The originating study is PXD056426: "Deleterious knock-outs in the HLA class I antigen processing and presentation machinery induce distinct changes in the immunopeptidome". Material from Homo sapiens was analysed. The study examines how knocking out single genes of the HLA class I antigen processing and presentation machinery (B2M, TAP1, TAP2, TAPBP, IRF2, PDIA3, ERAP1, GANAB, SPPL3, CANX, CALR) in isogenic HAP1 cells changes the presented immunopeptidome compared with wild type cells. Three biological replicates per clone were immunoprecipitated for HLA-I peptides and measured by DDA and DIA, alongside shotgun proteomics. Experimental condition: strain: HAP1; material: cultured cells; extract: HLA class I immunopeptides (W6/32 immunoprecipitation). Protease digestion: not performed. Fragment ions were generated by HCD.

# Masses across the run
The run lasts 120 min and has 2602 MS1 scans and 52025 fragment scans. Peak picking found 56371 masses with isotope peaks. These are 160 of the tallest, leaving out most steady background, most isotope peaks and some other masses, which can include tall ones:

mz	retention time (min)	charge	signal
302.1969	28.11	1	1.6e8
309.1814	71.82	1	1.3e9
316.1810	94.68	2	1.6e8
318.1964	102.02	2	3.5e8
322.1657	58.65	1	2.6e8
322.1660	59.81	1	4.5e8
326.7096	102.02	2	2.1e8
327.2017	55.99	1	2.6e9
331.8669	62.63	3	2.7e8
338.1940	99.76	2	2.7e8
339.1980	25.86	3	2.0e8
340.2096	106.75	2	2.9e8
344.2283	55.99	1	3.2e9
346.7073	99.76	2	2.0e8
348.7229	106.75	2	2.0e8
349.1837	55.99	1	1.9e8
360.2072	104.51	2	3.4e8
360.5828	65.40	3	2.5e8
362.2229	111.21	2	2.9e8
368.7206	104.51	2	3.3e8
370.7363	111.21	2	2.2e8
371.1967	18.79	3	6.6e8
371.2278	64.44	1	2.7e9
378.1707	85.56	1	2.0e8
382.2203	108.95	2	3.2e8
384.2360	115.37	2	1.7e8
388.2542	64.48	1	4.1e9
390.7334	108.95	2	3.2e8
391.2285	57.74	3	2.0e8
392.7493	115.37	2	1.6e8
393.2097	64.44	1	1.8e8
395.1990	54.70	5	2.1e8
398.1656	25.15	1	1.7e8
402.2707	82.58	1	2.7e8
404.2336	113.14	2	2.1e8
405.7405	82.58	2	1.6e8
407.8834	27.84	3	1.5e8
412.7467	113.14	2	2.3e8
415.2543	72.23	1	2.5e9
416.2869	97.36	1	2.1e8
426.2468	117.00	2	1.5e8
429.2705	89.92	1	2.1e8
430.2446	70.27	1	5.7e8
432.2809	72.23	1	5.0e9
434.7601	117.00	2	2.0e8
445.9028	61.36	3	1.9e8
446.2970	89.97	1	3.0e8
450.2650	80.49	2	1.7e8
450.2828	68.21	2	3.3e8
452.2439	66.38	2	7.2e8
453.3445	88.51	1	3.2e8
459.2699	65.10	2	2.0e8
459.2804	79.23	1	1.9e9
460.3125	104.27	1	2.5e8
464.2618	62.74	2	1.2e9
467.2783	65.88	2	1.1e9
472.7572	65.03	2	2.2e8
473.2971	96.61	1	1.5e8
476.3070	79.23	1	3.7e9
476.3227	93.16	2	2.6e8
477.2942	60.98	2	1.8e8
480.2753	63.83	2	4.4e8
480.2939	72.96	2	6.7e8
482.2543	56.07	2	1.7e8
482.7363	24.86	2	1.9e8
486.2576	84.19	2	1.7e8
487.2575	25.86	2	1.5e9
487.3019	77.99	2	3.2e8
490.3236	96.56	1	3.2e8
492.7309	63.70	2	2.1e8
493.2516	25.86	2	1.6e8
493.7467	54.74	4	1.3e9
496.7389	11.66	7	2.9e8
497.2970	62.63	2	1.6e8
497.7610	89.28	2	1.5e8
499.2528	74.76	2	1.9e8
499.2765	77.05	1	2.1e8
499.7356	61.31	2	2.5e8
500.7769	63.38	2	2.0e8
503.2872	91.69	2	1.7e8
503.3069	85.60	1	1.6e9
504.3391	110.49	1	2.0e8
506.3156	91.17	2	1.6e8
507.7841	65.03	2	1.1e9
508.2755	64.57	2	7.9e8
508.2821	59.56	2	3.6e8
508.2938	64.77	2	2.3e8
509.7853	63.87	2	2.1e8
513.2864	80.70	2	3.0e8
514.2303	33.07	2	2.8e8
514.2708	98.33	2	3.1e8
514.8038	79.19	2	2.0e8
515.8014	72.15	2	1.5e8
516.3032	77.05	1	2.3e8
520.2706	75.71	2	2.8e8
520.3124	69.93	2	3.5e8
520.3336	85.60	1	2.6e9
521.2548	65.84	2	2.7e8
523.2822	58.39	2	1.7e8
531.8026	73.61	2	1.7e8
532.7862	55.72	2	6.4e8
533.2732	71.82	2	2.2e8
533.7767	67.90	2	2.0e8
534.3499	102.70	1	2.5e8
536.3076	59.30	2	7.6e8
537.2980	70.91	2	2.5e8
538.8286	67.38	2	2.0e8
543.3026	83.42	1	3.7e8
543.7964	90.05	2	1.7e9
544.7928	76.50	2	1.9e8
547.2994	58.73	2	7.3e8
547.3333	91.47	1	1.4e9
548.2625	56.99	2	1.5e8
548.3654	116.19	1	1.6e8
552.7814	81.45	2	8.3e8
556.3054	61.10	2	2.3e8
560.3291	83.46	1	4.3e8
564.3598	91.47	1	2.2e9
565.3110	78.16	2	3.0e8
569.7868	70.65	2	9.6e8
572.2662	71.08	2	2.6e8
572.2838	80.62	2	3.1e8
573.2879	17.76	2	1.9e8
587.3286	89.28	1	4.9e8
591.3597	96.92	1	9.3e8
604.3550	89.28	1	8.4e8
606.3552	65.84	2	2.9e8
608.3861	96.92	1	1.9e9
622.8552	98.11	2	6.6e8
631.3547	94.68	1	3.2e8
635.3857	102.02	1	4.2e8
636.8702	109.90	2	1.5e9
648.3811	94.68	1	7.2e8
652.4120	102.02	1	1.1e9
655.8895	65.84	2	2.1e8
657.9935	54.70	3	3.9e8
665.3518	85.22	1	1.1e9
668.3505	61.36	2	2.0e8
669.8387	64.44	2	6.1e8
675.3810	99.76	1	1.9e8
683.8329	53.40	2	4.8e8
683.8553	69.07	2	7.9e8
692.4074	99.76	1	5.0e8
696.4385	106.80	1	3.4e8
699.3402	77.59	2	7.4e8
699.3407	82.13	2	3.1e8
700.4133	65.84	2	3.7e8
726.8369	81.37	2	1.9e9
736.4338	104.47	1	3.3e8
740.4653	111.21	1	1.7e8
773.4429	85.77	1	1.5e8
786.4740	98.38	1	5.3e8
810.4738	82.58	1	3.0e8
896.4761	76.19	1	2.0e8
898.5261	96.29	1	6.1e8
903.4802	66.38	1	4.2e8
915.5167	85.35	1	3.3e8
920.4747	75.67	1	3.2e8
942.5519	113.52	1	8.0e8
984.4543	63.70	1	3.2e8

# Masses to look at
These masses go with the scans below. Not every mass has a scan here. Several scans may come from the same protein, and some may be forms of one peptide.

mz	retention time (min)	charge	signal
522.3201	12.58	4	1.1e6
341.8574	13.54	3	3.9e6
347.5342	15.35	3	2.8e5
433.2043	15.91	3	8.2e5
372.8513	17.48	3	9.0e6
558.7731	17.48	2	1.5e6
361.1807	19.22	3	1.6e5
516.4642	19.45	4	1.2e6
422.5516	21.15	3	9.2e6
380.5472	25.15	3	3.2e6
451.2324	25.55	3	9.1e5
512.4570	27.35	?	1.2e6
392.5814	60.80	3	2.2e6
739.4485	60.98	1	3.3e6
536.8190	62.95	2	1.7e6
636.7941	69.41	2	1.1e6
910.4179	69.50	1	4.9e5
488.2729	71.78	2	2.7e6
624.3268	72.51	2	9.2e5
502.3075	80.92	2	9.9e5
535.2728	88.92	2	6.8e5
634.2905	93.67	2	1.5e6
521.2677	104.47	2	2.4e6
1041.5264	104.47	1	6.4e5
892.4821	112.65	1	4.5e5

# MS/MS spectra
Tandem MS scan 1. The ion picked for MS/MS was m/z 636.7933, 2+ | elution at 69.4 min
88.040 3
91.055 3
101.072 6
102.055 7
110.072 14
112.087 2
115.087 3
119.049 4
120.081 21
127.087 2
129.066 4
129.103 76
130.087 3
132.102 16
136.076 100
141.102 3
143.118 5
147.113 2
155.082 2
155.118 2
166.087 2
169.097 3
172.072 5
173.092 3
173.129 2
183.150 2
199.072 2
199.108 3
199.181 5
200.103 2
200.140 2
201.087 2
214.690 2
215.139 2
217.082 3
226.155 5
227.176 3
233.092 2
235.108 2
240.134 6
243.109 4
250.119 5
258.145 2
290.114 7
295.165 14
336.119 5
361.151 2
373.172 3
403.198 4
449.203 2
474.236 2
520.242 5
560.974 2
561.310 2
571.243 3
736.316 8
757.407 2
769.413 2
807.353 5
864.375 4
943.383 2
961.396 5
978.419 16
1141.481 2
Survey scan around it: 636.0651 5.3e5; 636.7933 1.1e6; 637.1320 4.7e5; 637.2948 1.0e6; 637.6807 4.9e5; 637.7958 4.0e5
Sequences that fit: {"KEDFSEAGNYL": 0.99}
Source protein: Thioredoxin domain-containing protein 16 (TXNDC16, Q9P2K2)
Ions assigned: [(88.04, "immonium D"), (101.07, "int(AG-CO)"), (102.06, "immonium E"), (120.08, "immonium F"), (129.07, "int(AG)"), (132.10, "y1"), (136.08, "immonium Y"), (172.07, "int(GN)"), (173.09, "int(EA-CO)"), (199.07, "int(SE-H2O)"), (201.09, "int(EA)"), (217.08, "int(SE)"), (235.11, "int(FS)"), (240.13, "b2-H2O"), (243.11, "int(AGN)"), (258.15, "b2"), (295.17, "y2"), (373.17, "b3"), (449.20, "y4-NH3"), (520.24, "b4"), (571.24, "b10²⁺"), (736.32, "b6"), (807.35, "b7"), (864.38, "b8"), (961.40, "b9-NH3"), (978.42, "b9"), (1141.48, "b10")]

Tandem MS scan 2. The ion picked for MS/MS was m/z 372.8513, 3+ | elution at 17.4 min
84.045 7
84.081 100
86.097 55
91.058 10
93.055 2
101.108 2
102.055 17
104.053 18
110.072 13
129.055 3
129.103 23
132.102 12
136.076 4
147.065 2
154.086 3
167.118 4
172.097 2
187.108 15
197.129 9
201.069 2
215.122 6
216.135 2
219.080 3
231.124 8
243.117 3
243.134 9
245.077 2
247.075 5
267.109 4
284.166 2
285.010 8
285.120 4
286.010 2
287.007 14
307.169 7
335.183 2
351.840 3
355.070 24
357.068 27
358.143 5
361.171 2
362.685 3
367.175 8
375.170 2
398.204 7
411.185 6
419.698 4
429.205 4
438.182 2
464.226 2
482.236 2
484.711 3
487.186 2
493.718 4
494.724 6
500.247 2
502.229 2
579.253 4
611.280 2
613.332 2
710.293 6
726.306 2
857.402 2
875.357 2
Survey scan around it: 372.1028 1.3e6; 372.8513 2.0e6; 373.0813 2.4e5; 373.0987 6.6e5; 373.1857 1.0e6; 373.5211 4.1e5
Sequences that fit: {"KMDESKHEI": 0.99}
Source protein: Talin-1 (TLN1, Q9Y490)
Ions assigned: [(84.05, "immonium E-H2O"), (84.08, "immonium K-NH3"), (86.10, "immonium L/I"), (101.11, "a1"), (102.06, "immonium E"), (104.05, "immonium M"), (110.07, "immonium H"), (132.10, "y1"), (243.12, "b2-NH3"), (243.13, "y2-H2O"), (307.17, "y5²⁺"), (358.14, "b3-NH3"), (362.69, "y6-H2O²⁺"), (367.18, "prec-NH3³⁺"), (375.17, "b3"), (398.20, "y3"), (419.70, "b7-H2O²⁺"), (429.21, "y7²⁺"), (482.24, "int(ESKH)"), (484.71, "b8-NH3²⁺"), (487.19, "b4-NH3"), (494.72, "y8²⁺"), (613.33, "y5"), (857.40, "y7")]

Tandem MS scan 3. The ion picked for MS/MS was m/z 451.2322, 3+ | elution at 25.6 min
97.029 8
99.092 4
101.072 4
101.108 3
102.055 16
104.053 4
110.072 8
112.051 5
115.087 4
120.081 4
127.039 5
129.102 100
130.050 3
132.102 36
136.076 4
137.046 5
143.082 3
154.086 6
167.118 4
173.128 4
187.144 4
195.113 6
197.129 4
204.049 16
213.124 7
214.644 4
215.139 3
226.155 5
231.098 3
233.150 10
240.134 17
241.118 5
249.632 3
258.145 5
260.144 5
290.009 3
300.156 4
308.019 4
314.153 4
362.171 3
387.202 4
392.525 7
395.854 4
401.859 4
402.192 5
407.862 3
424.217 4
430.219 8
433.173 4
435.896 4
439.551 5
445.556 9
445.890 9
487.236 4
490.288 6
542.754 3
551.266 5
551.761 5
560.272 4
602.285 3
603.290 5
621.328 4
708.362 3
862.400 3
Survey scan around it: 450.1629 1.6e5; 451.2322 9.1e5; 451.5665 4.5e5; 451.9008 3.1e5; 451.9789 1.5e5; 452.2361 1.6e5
Sequences that fit: {"KEKEESMKETL": 0.99}
Source protein: Putative dehydrogenase/reductase SDR family member 4-like 1 (DHRS4L1, P0CG22) (or a close relative)
Ions assigned: [(101.11, "a1"), (102.06, "immonium E"), (104.05, "immonium M"), (132.10, "y1"), (215.14, "y2-H2O"), (233.15, "y2"), (240.13, "b2-H2O"), (241.12, "b2-NH3"), (249.63, "b4-NH3²⁺"), (258.15, "b2"), (314.15, "b5-NH3²⁺"), (445.56, "prec-NH3³⁺"), (445.89, "prec-NH3³⁺ iso1"), (487.24, "b8-NH3²⁺"), (490.29, "y4"), (551.27, "b9-H2O²⁺"), (551.76, "b9-NH3²⁺"), (560.27, "b9²⁺"), (602.29, "b10-NH3²⁺"), (603.29, "y10-H2O²⁺"), (621.33, "y5"), (708.36, "y6"), (862.40, "b7")]

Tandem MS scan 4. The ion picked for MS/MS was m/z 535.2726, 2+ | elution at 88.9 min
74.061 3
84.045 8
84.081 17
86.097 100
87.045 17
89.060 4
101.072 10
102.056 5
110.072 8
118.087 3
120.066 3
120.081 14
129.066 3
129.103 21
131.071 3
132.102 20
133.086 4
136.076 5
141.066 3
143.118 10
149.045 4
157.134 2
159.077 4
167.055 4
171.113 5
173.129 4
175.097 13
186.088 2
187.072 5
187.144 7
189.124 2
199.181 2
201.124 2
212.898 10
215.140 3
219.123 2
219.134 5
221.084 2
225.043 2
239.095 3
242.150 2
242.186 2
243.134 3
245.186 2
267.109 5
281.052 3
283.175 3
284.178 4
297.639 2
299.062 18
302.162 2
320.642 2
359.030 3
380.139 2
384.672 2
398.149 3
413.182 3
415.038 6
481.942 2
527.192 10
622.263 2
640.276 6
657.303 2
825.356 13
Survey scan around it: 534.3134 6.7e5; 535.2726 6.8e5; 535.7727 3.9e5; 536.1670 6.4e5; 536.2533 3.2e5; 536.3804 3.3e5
Sequences that fit: {"HEMEIQGLL": 0.99}
Source protein: Myomegalin (PDE4DIP, Q5VU43)
Ions assigned: [(84.05, "immonium E-H2O"), (86.10, "immonium L/I"), (101.07, "immonium Q"), (102.06, "immonium E"), (110.07, "immonium H"), (132.10, "y1"), (143.12, "int(GL-CO)"), (171.11, "int(GL)"), (186.09, "int(QG)"), (215.14, "int(EI-CO)"), (242.15, "int(IQ)"), (243.13, "int(EI)"), (245.19, "y2"), (267.11, "b2"), (320.64, "b5²⁺"), (380.14, "b3-H2O"), (384.67, "b6²⁺"), (398.15, "b3"), (413.18, "b7²⁺"), (527.19, "b4"), (622.26, "b5-H2O"), (640.28, "b5"), (825.36, "b7")]

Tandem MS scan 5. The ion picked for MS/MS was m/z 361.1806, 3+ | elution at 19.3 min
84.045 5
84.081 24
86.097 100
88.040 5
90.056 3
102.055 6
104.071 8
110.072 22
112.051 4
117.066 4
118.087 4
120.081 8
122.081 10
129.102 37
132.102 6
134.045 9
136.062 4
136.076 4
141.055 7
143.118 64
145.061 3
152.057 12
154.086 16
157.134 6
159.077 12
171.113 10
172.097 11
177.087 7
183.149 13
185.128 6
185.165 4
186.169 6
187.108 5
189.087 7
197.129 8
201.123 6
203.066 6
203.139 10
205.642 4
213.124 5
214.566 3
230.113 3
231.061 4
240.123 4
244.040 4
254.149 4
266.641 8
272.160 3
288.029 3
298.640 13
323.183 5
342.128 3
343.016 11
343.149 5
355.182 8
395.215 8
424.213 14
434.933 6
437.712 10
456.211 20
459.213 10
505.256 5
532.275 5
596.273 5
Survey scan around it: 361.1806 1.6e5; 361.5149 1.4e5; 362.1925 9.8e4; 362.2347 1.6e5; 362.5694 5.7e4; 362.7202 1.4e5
Sequences that fit: {"GLSDIHHRM[+15.9949]": 0.95}
Source protein: Abasic site processing protein HMCES (HMCES, Q96FZ2)
Ions assigned: [(86.10, "immonium L/I"), (88.04, "immonium D"), (102.06, "y1-CH4SO"), (110.07, "immonium H"), (143.12, "a2"), (171.11, "b2"), (230.11, "y3²⁺"), (266.64, "y4-CH4SO²⁺"), (298.64, "y4²⁺"), (323.18, "y5-CH4SO²⁺"), (355.18, "y5²⁺"), (395.22, "y3-CH4SO"), (424.21, "y7-CH4SO²⁺"), (456.21, "y7²⁺"), (459.21, "y3"), (532.28, "y4-CH4SO"), (596.27, "y4")]

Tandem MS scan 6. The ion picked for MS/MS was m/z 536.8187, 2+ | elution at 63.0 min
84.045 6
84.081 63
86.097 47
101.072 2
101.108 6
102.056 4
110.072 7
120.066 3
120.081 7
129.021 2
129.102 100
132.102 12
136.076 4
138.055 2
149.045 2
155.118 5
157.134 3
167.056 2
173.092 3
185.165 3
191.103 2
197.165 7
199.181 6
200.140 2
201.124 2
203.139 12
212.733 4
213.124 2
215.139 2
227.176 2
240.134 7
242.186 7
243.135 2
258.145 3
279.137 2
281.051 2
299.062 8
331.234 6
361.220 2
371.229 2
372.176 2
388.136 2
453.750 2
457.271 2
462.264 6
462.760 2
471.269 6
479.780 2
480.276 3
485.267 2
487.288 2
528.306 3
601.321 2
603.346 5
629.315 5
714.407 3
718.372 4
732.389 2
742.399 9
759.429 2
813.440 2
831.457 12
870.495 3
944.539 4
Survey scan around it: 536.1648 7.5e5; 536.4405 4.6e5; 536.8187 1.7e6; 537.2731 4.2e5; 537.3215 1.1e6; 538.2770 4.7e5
Sequences that fit: {"KEEEILKAL": 0.99}
Source protein: Ribonucleases P/MRP protein subunit POP1 (POP1, Q99575)
Ions assigned: [(84.05, "immonium E-H2O"), (84.08, "immonium K-NH3"), (86.10, "immonium L/I"), (101.11, "a1"), (102.06, "immonium E"), (132.10, "y1"), (203.14, "y2"), (240.13, "b2-H2O"), (258.15, "b2"), (331.23, "y3"), (372.18, "int(EEI)"), (388.14, "int(EEE)"), (462.26, "b8-H2O²⁺"), (462.76, "b8-NH3²⁺"), (471.27, "b8²⁺"), (528.31, "prec-NH3²⁺"), (601.32, "a5"), (629.32, "b5"), (714.41, "a6"), (742.40, "b6"), (870.50, "b7"), (944.54, "y8")]

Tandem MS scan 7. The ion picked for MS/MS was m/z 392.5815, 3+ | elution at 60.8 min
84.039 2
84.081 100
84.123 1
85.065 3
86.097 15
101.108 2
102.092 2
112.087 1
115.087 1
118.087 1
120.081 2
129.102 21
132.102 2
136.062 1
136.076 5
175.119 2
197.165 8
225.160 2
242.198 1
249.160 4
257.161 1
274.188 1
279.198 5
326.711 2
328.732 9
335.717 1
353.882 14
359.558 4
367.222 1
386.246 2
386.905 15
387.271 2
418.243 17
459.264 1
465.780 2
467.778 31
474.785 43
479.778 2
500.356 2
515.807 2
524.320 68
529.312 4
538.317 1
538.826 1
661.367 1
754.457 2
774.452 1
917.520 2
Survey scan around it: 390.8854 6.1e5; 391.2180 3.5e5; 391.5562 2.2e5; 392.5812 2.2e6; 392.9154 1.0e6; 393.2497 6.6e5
Sequences that fit: {"KLYDRILRV": 0.99}
Source protein: Calsyntenin-3 (CLSTN3, Q9BQT9)
Ions assigned: [(84.08, "immonium K-NH3"), (86.10, "immonium L/I"), (101.11, "a1"), (112.09, "immonium R-NH3"), (118.09, "y1"), (136.08, "immonium Y"), (225.16, "b2-NH3"), (257.16, "y2-NH3"), (274.19, "y2"), (328.73, "y5²⁺"), (386.25, "y6²⁺"), (386.91, "prec-NH3³⁺"), (387.27, "y3"), (459.26, "y7-NH3²⁺"), (467.78, "y7²⁺"), (500.36, "y4"), (515.81, "y8-NH3²⁺"), (524.32, "y8²⁺"), (754.46, "y6-NH3"), (917.52, "y7-NH3")]

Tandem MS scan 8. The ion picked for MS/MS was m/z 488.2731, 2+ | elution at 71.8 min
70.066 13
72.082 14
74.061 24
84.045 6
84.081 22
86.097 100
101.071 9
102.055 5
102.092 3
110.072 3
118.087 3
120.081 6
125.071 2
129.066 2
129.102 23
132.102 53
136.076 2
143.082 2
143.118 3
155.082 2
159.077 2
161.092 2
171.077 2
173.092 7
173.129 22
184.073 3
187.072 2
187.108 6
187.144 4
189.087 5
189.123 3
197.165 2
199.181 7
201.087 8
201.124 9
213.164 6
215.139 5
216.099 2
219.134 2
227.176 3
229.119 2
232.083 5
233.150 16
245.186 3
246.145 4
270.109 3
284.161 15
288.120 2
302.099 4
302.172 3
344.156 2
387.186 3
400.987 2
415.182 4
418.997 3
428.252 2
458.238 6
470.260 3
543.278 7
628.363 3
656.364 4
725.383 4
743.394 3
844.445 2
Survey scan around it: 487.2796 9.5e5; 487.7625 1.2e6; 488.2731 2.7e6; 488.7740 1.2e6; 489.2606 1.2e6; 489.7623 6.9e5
Sequences that fit: {"KLADDLSTL": 0.99}
Source protein: Nuclear mitotic apparatus protein 1 (NUMA1, Q14980)
Ions assigned: [(74.06, "immonium T"), (84.08, "immonium K-NH3"), (86.10, "immonium L/I"), (132.10, "y1"), (215.14, "y2-H2O"), (233.15, "y2"), (302.10, "int(ADD)"), (302.17, "y3-H2O"), (415.18, "int(LADD)"), (428.25, "b4"), (543.28, "b5"), (628.36, "a6"), (656.36, "b6"), (725.38, "b7-H2O"), (743.39, "b7"), (844.45, "b8")]

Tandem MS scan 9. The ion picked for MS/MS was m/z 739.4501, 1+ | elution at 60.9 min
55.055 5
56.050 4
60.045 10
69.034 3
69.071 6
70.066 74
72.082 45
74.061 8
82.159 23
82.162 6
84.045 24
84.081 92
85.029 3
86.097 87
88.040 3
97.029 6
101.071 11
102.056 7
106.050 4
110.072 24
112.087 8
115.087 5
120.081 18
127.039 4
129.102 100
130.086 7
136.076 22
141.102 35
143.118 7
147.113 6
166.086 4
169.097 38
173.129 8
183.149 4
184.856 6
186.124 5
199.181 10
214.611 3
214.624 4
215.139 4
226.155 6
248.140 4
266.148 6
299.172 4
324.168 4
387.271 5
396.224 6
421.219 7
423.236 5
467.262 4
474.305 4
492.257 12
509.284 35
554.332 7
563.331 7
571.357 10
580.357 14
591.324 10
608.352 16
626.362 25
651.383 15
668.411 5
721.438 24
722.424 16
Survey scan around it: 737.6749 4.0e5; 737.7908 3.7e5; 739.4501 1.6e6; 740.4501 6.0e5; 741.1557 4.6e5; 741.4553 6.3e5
Sequences that fit: {"APPSRVL": 0.90}
Ions assigned: [(60.05, "immonium S"), (70.07, "immonium P"), (72.08, "immonium V"), (86.10, "immonium L/I"), (112.09, "immonium R-NH3"), (141.10, "a2"), (169.10, "b2"), (266.15, "b3"), (387.27, "y3"), (474.31, "y4"), (492.26, "b5-NH3"), (509.28, "b5"), (554.33, "y5-NH3"), (571.36, "y5"), (580.36, "a6"), (591.32, "b6-NH3"), (608.35, "b6"), (651.38, "y6-NH3"), (668.41, "y6"), (721.44, "prec-H2O"), (722.42, "prec-NH3")]

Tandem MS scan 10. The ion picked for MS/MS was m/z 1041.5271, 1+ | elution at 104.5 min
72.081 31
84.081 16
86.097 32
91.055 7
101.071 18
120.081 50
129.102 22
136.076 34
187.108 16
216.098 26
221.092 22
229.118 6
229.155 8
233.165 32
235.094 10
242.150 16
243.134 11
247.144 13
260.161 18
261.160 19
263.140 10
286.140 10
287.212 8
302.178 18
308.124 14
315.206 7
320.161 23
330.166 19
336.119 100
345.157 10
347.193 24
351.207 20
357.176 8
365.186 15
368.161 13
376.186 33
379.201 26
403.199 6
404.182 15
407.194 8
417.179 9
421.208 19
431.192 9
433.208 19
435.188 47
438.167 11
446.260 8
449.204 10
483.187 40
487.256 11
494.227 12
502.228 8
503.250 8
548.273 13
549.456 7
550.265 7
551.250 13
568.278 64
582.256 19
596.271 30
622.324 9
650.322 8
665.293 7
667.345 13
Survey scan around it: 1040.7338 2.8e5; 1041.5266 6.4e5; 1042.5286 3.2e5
Sequences that fit: {"FLDGYVSQL": 0.99}
Source protein: Nuclear pore complex protein Nup133 (NUP133, Q8WUM0)
Ions assigned: [(72.08, "immonium V"), (86.10, "immonium L/I"), (101.07, "immonium Q"), (120.08, "immonium F"), (136.08, "immonium Y"), (233.17, "a2"), (242.15, "y2-H2O"), (260.16, "y2"), (261.16, "b2"), (286.14, "int(LDG)"), (320.16, "int(GYV)"), (336.12, "int(DGY)"), (347.19, "y3"), (376.19, "b3"), (407.19, "int(GYVS)"), (433.21, "b4"), (435.19, "int(DGYV)"), (446.26, "y4"), (449.20, "int(LDGY)"), (568.28, "a5"), (596.27, "b5")]

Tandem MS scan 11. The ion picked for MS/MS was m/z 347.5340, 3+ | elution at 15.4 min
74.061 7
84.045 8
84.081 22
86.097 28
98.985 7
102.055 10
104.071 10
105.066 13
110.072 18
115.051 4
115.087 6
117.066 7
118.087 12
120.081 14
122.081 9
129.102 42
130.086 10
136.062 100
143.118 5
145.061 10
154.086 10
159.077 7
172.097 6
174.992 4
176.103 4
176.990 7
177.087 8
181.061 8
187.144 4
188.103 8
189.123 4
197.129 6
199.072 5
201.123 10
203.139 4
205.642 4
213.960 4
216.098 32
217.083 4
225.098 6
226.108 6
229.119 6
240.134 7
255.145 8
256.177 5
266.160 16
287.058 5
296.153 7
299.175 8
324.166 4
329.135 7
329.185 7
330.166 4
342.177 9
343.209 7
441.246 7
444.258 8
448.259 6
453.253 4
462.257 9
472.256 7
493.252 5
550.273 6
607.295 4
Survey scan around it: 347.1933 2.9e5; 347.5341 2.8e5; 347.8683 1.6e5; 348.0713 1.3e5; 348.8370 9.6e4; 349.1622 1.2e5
Sequences that fit: {"RVSEKVSHV": 0.99}
Source protein: Talin-1 (TLN1, Q9Y490)
Ions assigned: [(84.05, "immonium E-H2O"), (84.08, "immonium K-NH3"), (102.06, "immonium E"), (110.07, "immonium H"), (118.09, "y1"), (120.08, "b2-NH3²⁺"), (255.15, "y2"), (256.18, "b2"), (324.17, "y3-H2O"), (342.18, "y3"), (343.21, "b3"), (441.25, "y4"), (444.26, "a4"), (453.25, "b8-H2O²⁺"), (462.26, "b8²⁺"), (472.26, "b4")]

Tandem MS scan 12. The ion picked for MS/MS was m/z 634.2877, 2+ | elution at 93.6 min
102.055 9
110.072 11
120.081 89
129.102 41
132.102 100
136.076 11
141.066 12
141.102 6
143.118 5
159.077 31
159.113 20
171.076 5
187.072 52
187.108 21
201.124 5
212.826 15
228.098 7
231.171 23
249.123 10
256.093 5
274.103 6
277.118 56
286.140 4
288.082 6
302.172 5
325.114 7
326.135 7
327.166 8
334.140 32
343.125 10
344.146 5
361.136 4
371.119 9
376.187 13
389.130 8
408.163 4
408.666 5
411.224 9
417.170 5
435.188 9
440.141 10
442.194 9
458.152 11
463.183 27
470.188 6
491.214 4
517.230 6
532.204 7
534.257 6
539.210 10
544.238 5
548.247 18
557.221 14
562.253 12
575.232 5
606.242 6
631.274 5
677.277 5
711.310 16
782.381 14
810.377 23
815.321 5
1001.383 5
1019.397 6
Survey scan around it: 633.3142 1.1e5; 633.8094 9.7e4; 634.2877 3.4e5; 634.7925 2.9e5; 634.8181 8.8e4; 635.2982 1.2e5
Sequences that fit: {"GEFEVDDGTSVL": 0.99}
Source protein: DNA replication complex GINS protein PSF1 (GINS1, Q14691)
Ions assigned: [(102.06, "immonium E"), (120.08, "immonium F"), (132.10, "y1"), (159.08, "a2"), (159.11, "int(SV-CO)"), (187.07, "b2"), (187.11, "int(SV)"), (231.17, "y2"), (249.12, "int(EF-CO)"), (256.09, "int(DGT-H2O)"), (274.10, "int(DGT)"), (277.12, "int(EF)"), (288.08, "int(DDG)"), (326.14, "int(EVD-H2O)"), (334.14, "b3"), (344.15, "int(EVD)"), (361.14, "int(DGTS)"), (376.19, "int(FEV)"), (389.13, "int(DDGT)"), (435.19, "a4"), (463.18, "b4"), (491.21, "int(FEVD)"), (534.26, "a5"), (544.24, "b5-H2O"), (562.25, "b5"), (677.28, "b6"), (1019.40, "b10-H2O")]

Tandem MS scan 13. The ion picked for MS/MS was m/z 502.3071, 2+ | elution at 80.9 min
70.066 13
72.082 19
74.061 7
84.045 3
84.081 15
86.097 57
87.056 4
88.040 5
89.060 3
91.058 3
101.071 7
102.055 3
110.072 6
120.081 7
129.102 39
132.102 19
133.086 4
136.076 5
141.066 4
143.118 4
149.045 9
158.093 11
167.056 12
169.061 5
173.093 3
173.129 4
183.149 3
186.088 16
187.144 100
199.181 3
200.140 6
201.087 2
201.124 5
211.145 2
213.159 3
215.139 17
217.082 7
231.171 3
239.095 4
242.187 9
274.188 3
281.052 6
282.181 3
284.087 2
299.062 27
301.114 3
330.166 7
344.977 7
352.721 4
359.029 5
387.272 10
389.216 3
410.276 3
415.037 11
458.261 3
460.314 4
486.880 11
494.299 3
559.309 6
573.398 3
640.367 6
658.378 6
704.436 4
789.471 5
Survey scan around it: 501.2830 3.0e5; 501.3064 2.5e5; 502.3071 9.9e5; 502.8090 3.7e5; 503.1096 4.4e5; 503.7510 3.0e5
Sequences that fit: {"TLSELKTVL": 0.95}
Source protein: ATP synthase peripheral stalk subunit OSCP, mitochondrial (ATP5PO, P48047)
Ions assigned: [(72.08, "immonium V"), (74.06, "a1"), (84.05, "immonium E-H2O"), (84.08, "immonium K-NH3"), (86.10, "immonium L/I"), (102.06, "immonium E"), (132.10, "y1"), (187.14, "a2"), (213.16, "y2-H2O"), (215.14, "b2"), (231.17, "y2"), (330.17, "int(LSE)"), (458.26, "int(SELK)"), (460.31, "y4"), (573.40, "y5"), (789.47, "y7")]

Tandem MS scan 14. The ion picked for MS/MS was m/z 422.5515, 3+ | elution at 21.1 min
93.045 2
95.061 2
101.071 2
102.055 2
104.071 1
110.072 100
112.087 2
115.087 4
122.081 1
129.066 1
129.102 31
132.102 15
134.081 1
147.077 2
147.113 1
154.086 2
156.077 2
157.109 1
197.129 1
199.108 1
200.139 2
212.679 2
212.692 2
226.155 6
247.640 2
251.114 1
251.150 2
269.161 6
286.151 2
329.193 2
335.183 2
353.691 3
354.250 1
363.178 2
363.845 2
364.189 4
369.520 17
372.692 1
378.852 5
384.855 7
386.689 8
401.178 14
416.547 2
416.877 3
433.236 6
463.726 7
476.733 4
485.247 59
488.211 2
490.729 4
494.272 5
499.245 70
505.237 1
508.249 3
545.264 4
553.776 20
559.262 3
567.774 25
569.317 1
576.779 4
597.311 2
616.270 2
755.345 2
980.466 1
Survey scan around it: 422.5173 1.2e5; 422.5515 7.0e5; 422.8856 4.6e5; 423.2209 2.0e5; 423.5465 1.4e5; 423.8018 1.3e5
Sequences that fit: {"REDSQRPGAHL": 0.99}
Source protein: Heterogeneous nuclear ribonucleoprotein A1 (HNRNPA1, P09651) (or a close relative)
Ions assigned: [(101.07, "immonium Q"), (102.06, "immonium E"), (110.07, "immonium H"), (112.09, "immonium R-NH3"), (129.07, "int(GA)"), (132.10, "y1"), (247.64, "y5²⁺"), (251.15, "y2-H2O"), (269.16, "y2"), (286.15, "b2"), (363.18, "int(PGAH)"), (386.69, "b6²⁺"), (401.18, "b3"), (416.55, "prec-H2O³⁺"), (416.88, "prec-NH3³⁺"), (433.24, "y8²⁺"), (463.73, "b8²⁺"), (488.21, "b4"), (490.73, "b9-NH3²⁺"), (494.27, "y5"), (499.25, "b9²⁺"), (559.26, "b10-NH3²⁺"), (567.77, "b10²⁺"), (616.27, "b5"), (755.35, "b6-NH3")]

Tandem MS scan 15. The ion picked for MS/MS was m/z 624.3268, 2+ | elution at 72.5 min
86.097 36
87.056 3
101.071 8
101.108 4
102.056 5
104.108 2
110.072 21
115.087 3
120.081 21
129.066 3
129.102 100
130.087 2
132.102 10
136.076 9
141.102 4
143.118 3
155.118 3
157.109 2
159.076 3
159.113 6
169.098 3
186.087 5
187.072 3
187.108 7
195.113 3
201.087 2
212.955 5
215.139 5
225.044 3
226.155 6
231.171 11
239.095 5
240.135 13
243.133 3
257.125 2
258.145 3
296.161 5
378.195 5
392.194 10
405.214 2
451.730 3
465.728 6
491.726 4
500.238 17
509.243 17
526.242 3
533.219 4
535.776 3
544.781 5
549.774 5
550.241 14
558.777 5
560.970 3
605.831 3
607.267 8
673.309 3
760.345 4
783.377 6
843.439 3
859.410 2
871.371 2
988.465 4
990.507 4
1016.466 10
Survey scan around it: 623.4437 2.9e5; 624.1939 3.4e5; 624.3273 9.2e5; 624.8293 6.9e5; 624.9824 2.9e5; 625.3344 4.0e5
Sequences that fit: {"KEFGPSHFSVL": 0.99}
Source protein: Probable glutathione peroxidase 8 (GPX8, Q8TED1)
Ions assigned: [(86.10, "immonium L/I"), (101.11, "a1"), (102.06, "immonium E"), (110.07, "immonium H"), (120.08, "immonium F"), (132.10, "y1"), (231.17, "y2"), (240.14, "b2-H2O"), (258.15, "b2"), (392.19, "b7²⁺"), (405.21, "b3"), (465.73, "b8²⁺"), (500.24, "b9-H2O²⁺"), (509.24, "b9²⁺"), (549.77, "b10-H2O²⁺"), (558.78, "b10²⁺"), (783.38, "b7"), (843.44, "y8"), (990.51, "y9")]

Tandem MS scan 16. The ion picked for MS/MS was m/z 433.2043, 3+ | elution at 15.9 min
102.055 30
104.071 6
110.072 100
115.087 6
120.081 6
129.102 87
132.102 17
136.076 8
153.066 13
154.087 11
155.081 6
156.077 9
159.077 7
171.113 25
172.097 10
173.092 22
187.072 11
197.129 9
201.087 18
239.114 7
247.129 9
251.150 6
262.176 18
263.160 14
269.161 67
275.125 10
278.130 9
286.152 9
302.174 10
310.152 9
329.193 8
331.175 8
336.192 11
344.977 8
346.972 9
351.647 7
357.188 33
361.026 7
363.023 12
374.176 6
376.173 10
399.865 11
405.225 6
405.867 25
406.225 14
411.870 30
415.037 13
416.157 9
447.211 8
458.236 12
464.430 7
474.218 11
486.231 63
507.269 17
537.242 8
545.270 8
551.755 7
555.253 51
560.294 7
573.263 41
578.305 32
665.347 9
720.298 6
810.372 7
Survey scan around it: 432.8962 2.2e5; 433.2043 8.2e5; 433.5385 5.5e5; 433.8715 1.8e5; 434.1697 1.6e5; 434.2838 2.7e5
Sequences that fit: {"REAESM[+15.9949]ATHHL": 0.99}
Source protein: MAP3K12-binding inhibitory protein 1 (MBIP, Q9NS73)
Ions assigned: [(102.06, "immonium E"), (110.07, "immonium H"), (132.10, "y1"), (155.08, "int(AT-H2O)"), (173.09, "int(AT)"), (201.09, "int(EA)"), (239.11, "int(TH)"), (247.13, "int(HH-CO)"), (251.15, "y2-H2O"), (269.16, "y2"), (275.13, "int(HH)"), (278.13, "b5-H2O²⁺"), (286.15, "b2"), (310.15, "int(ATH)"), (329.19, "a3"), (351.65, "b6-H2O²⁺"), (357.19, "b3"), (376.17, "int(THH)"), (406.23, "y3"), (411.87, "prec-CH4SO³⁺"), (447.21, "int(ATHH)"), (458.24, "a4"), (486.23, "b4"), (507.27, "y4"), (545.27, "a5"), (555.25, "b5-H2O"), (560.29, "y5-H2O"), (573.26, "b5"), (578.31, "y5"), (720.30, "b6")]

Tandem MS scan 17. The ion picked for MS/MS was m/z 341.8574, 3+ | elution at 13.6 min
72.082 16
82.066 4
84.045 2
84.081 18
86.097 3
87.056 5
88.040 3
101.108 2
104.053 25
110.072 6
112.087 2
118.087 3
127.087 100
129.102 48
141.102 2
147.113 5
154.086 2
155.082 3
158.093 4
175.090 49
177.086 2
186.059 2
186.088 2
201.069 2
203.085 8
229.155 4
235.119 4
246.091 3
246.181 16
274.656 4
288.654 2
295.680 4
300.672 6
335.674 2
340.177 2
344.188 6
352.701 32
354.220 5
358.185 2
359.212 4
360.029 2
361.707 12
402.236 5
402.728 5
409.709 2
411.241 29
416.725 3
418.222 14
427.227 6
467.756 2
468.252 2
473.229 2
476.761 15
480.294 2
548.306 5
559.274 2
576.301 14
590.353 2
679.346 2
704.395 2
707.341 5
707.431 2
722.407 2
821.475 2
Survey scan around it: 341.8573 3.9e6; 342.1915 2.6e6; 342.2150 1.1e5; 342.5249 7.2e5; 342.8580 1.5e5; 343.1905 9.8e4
Sequences that fit: {"AMNARPHKV": 0.99}
Source protein: Heterogeneous nuclear ribonucleoprotein A1 (HNRNPA1, P09651) (or a close relative)
Ions assigned: [(72.08, "immonium V"), (84.08, "immonium K-NH3"), (87.06, "immonium N"), (101.11, "immonium K"), (104.05, "immonium M"), (110.07, "immonium H"), (112.09, "immonium R-NH3"), (118.09, "y1"), (175.09, "a2"), (203.09, "b2"), (229.16, "y2-NH3"), (246.18, "y2"), (354.22, "y6²⁺"), (402.73, "y7-NH3²⁺"), (411.24, "y7²⁺"), (468.25, "y8-NH3²⁺"), (473.23, "int(MNAR)"), (476.76, "y8²⁺"), (480.29, "y4"), (707.43, "y6"), (821.48, "y7")]

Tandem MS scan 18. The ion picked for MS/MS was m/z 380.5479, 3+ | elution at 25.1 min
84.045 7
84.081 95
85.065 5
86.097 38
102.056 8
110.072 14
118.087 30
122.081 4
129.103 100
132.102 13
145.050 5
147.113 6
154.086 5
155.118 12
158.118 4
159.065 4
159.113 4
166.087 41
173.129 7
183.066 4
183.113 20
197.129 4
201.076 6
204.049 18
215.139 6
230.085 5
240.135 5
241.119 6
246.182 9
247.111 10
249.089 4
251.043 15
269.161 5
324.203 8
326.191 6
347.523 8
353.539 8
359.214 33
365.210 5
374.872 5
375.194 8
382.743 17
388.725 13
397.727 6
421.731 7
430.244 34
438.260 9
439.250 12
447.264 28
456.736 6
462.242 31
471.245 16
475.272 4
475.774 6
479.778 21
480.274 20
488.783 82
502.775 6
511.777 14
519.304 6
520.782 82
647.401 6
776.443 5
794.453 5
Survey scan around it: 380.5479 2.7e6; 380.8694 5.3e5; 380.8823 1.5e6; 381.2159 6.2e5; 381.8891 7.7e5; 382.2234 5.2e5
Sequences that fit: {"VM[+15.9949]EKRSFKV": 0.99}
Source protein: Abasic site processing protein HMCES (HMCES, Q96FZ2)
Ions assigned: [(84.05, "immonium E-H2O"), (84.08, "immonium K-NH3"), (102.06, "immonium E"), (118.09, "y1"), (183.11, "b2-CH4SO"), (197.13, "y3²⁺"), (246.18, "y2"), (247.11, "b2"), (347.52, "y8³⁺"), (359.21, "prec-CH4SO³⁺"), (374.87, "prec-NH3³⁺"), (382.74, "y6²⁺"), (438.26, "y7-H2O²⁺"), (447.26, "y7²⁺"), (488.78, "y8-CH4SO²⁺"), (502.78, "b8-H2O²⁺"), (511.78, "b8²⁺"), (519.30, "int(KRSF)"), (520.78, "y8²⁺")]

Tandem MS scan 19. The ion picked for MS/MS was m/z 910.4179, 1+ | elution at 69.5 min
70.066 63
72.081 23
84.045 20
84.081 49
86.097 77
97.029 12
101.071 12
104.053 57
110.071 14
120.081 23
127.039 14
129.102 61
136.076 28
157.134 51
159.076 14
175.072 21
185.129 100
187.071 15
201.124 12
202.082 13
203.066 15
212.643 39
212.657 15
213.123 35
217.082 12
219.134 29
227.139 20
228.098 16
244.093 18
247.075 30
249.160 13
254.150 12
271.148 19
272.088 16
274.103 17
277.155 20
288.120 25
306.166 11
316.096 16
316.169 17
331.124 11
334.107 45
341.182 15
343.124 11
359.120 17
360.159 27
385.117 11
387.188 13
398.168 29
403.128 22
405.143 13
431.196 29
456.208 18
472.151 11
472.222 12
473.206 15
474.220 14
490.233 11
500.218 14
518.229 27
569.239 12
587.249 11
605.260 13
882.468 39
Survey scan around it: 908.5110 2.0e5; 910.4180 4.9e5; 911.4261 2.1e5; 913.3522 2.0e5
Sequences that fit: {"ALMDSSSSL": 0.95}
Source protein: Meckelin (TMEM67, Q5HYA8)
Ions assigned: [(86.10, "immonium L/I"), (104.05, "immonium M"), (157.13, "a2"), (185.13, "b2"), (201.12, "y2-H2O"), (219.13, "y2"), (306.17, "y3"), (316.10, "int(MDS-H2O)"), (316.17, "b3"), (334.11, "int(MDS)"), (360.16, "int(LMD)"), (431.20, "b4"), (490.23, "a5"), (500.22, "b5-H2O"), (518.23, "b5"), (587.25, "b6-H2O"), (605.26, "b6")]

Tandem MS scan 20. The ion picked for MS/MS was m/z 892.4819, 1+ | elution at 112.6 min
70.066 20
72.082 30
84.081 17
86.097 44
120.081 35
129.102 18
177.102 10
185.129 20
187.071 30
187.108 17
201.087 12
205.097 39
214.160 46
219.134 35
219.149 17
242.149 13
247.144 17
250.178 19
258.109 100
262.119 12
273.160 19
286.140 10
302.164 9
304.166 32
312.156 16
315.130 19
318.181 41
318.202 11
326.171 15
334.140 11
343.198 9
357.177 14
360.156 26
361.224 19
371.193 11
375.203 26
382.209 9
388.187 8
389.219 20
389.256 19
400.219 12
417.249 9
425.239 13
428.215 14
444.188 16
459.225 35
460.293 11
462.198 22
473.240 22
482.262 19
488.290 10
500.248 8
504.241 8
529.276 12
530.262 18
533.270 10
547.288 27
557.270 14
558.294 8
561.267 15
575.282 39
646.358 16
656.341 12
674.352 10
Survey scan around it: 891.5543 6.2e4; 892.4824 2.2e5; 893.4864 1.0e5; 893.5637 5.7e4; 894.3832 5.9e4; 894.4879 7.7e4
Sequences that fit: {"GEALGFVSL": 0.99}
Source protein: Ribonucleases P/MRP protein subunit POP1 (POP1, Q99575)
Ions assigned: [(72.08, "immonium V"), (86.10, "immonium L/I"), (120.08, "immonium F"), (187.07, "b2"), (219.13, "y2"), (242.15, "int(ALG)"), (258.11, "b3"), (304.17, "int(GFV)"), (318.18, "int(LGF)"), (318.20, "y3"), (343.20, "a4"), (371.19, "b4"), (389.22, "int(ALGF)"), (400.22, "a5"), (417.25, "int(LGFV)"), (428.22, "b5"), (547.29, "a6"), (557.27, "b6-H2O"), (575.28, "b6"), (646.36, "a7"), (656.34, "b7-H2O"), (674.35, "b7")]

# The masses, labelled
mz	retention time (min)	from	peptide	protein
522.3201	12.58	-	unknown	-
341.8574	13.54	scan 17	AMNARPHKV	HNRNPA1 (or a close relative)
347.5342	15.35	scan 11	RVSEKVSHV	TLN1
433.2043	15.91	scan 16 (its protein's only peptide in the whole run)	REAESM[+15.9949]ATHHL	MBIP (rests on one peptide)
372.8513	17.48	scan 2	KMDESKHEI	TLN1
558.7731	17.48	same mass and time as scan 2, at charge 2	KMDESKHEI	TLN1
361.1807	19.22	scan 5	GLSDIHHRM[+15.9949]	HMCES
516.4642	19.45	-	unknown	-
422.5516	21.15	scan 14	REDSQRPGAHL	HNRNPA1 (or a close relative)
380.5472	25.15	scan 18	VM[+15.9949]EKRSFKV	HMCES
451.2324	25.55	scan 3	KEKEESMKETL	DHRS4L1 (or a close relative)
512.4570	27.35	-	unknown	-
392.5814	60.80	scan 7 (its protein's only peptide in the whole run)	KLYDRILRV	CLSTN3 (rests on one peptide)
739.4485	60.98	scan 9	APPSRVL	-
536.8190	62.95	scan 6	KEEEILKAL	POP1
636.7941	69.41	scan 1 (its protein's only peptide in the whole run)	KEDFSEAGNYL	TXNDC16 (rests on one peptide)
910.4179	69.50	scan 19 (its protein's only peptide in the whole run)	ALMDSSSSL	TMEM67 (rests on one peptide)
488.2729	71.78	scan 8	KLADDLSTL	NUMA1
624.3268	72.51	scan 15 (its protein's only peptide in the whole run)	KEFGPSHFSVL	GPX8 (rests on one peptide)
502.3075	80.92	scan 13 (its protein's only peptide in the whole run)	TLSELKTVL	ATP5PO (rests on one peptide)
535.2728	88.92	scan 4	HEMEIQGLL	PDE4DIP
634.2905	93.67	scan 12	GEFEVDDGTSVL	GINS1
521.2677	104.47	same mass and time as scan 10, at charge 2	FLDGYVSQL	NUP133
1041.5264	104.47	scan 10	FLDGYVSQL	NUP133
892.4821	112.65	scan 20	GEALGFVSL	POP1

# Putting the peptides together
- Scans 2 and 11: 2 peptides of Talin-1 (TLN1, Q9Y490). These scans cover residues 535-543 and 1956-1964 of its 2541 residues.
- Scans 5 and 18: 2 peptides of Abasic site processing protein HMCES (HMCES, Q96FZ2). These scans cover residues 102-110 and 205-213 of its 354 residues.
- Scans 6 and 20: 2 peptides of Ribonucleases P/MRP protein subunit POP1 (POP1, Q99575). These scans cover residues 258-266 and 979-987 of its 1024 residues.
- Scans 14 and 17: 2 peptides of Heterogeneous nuclear ribonucleoprotein A1 (HNRNPA1, P09651). These scans cover residues 71-79 and 92-102 of its 372 residues. Each could also come from a close relative.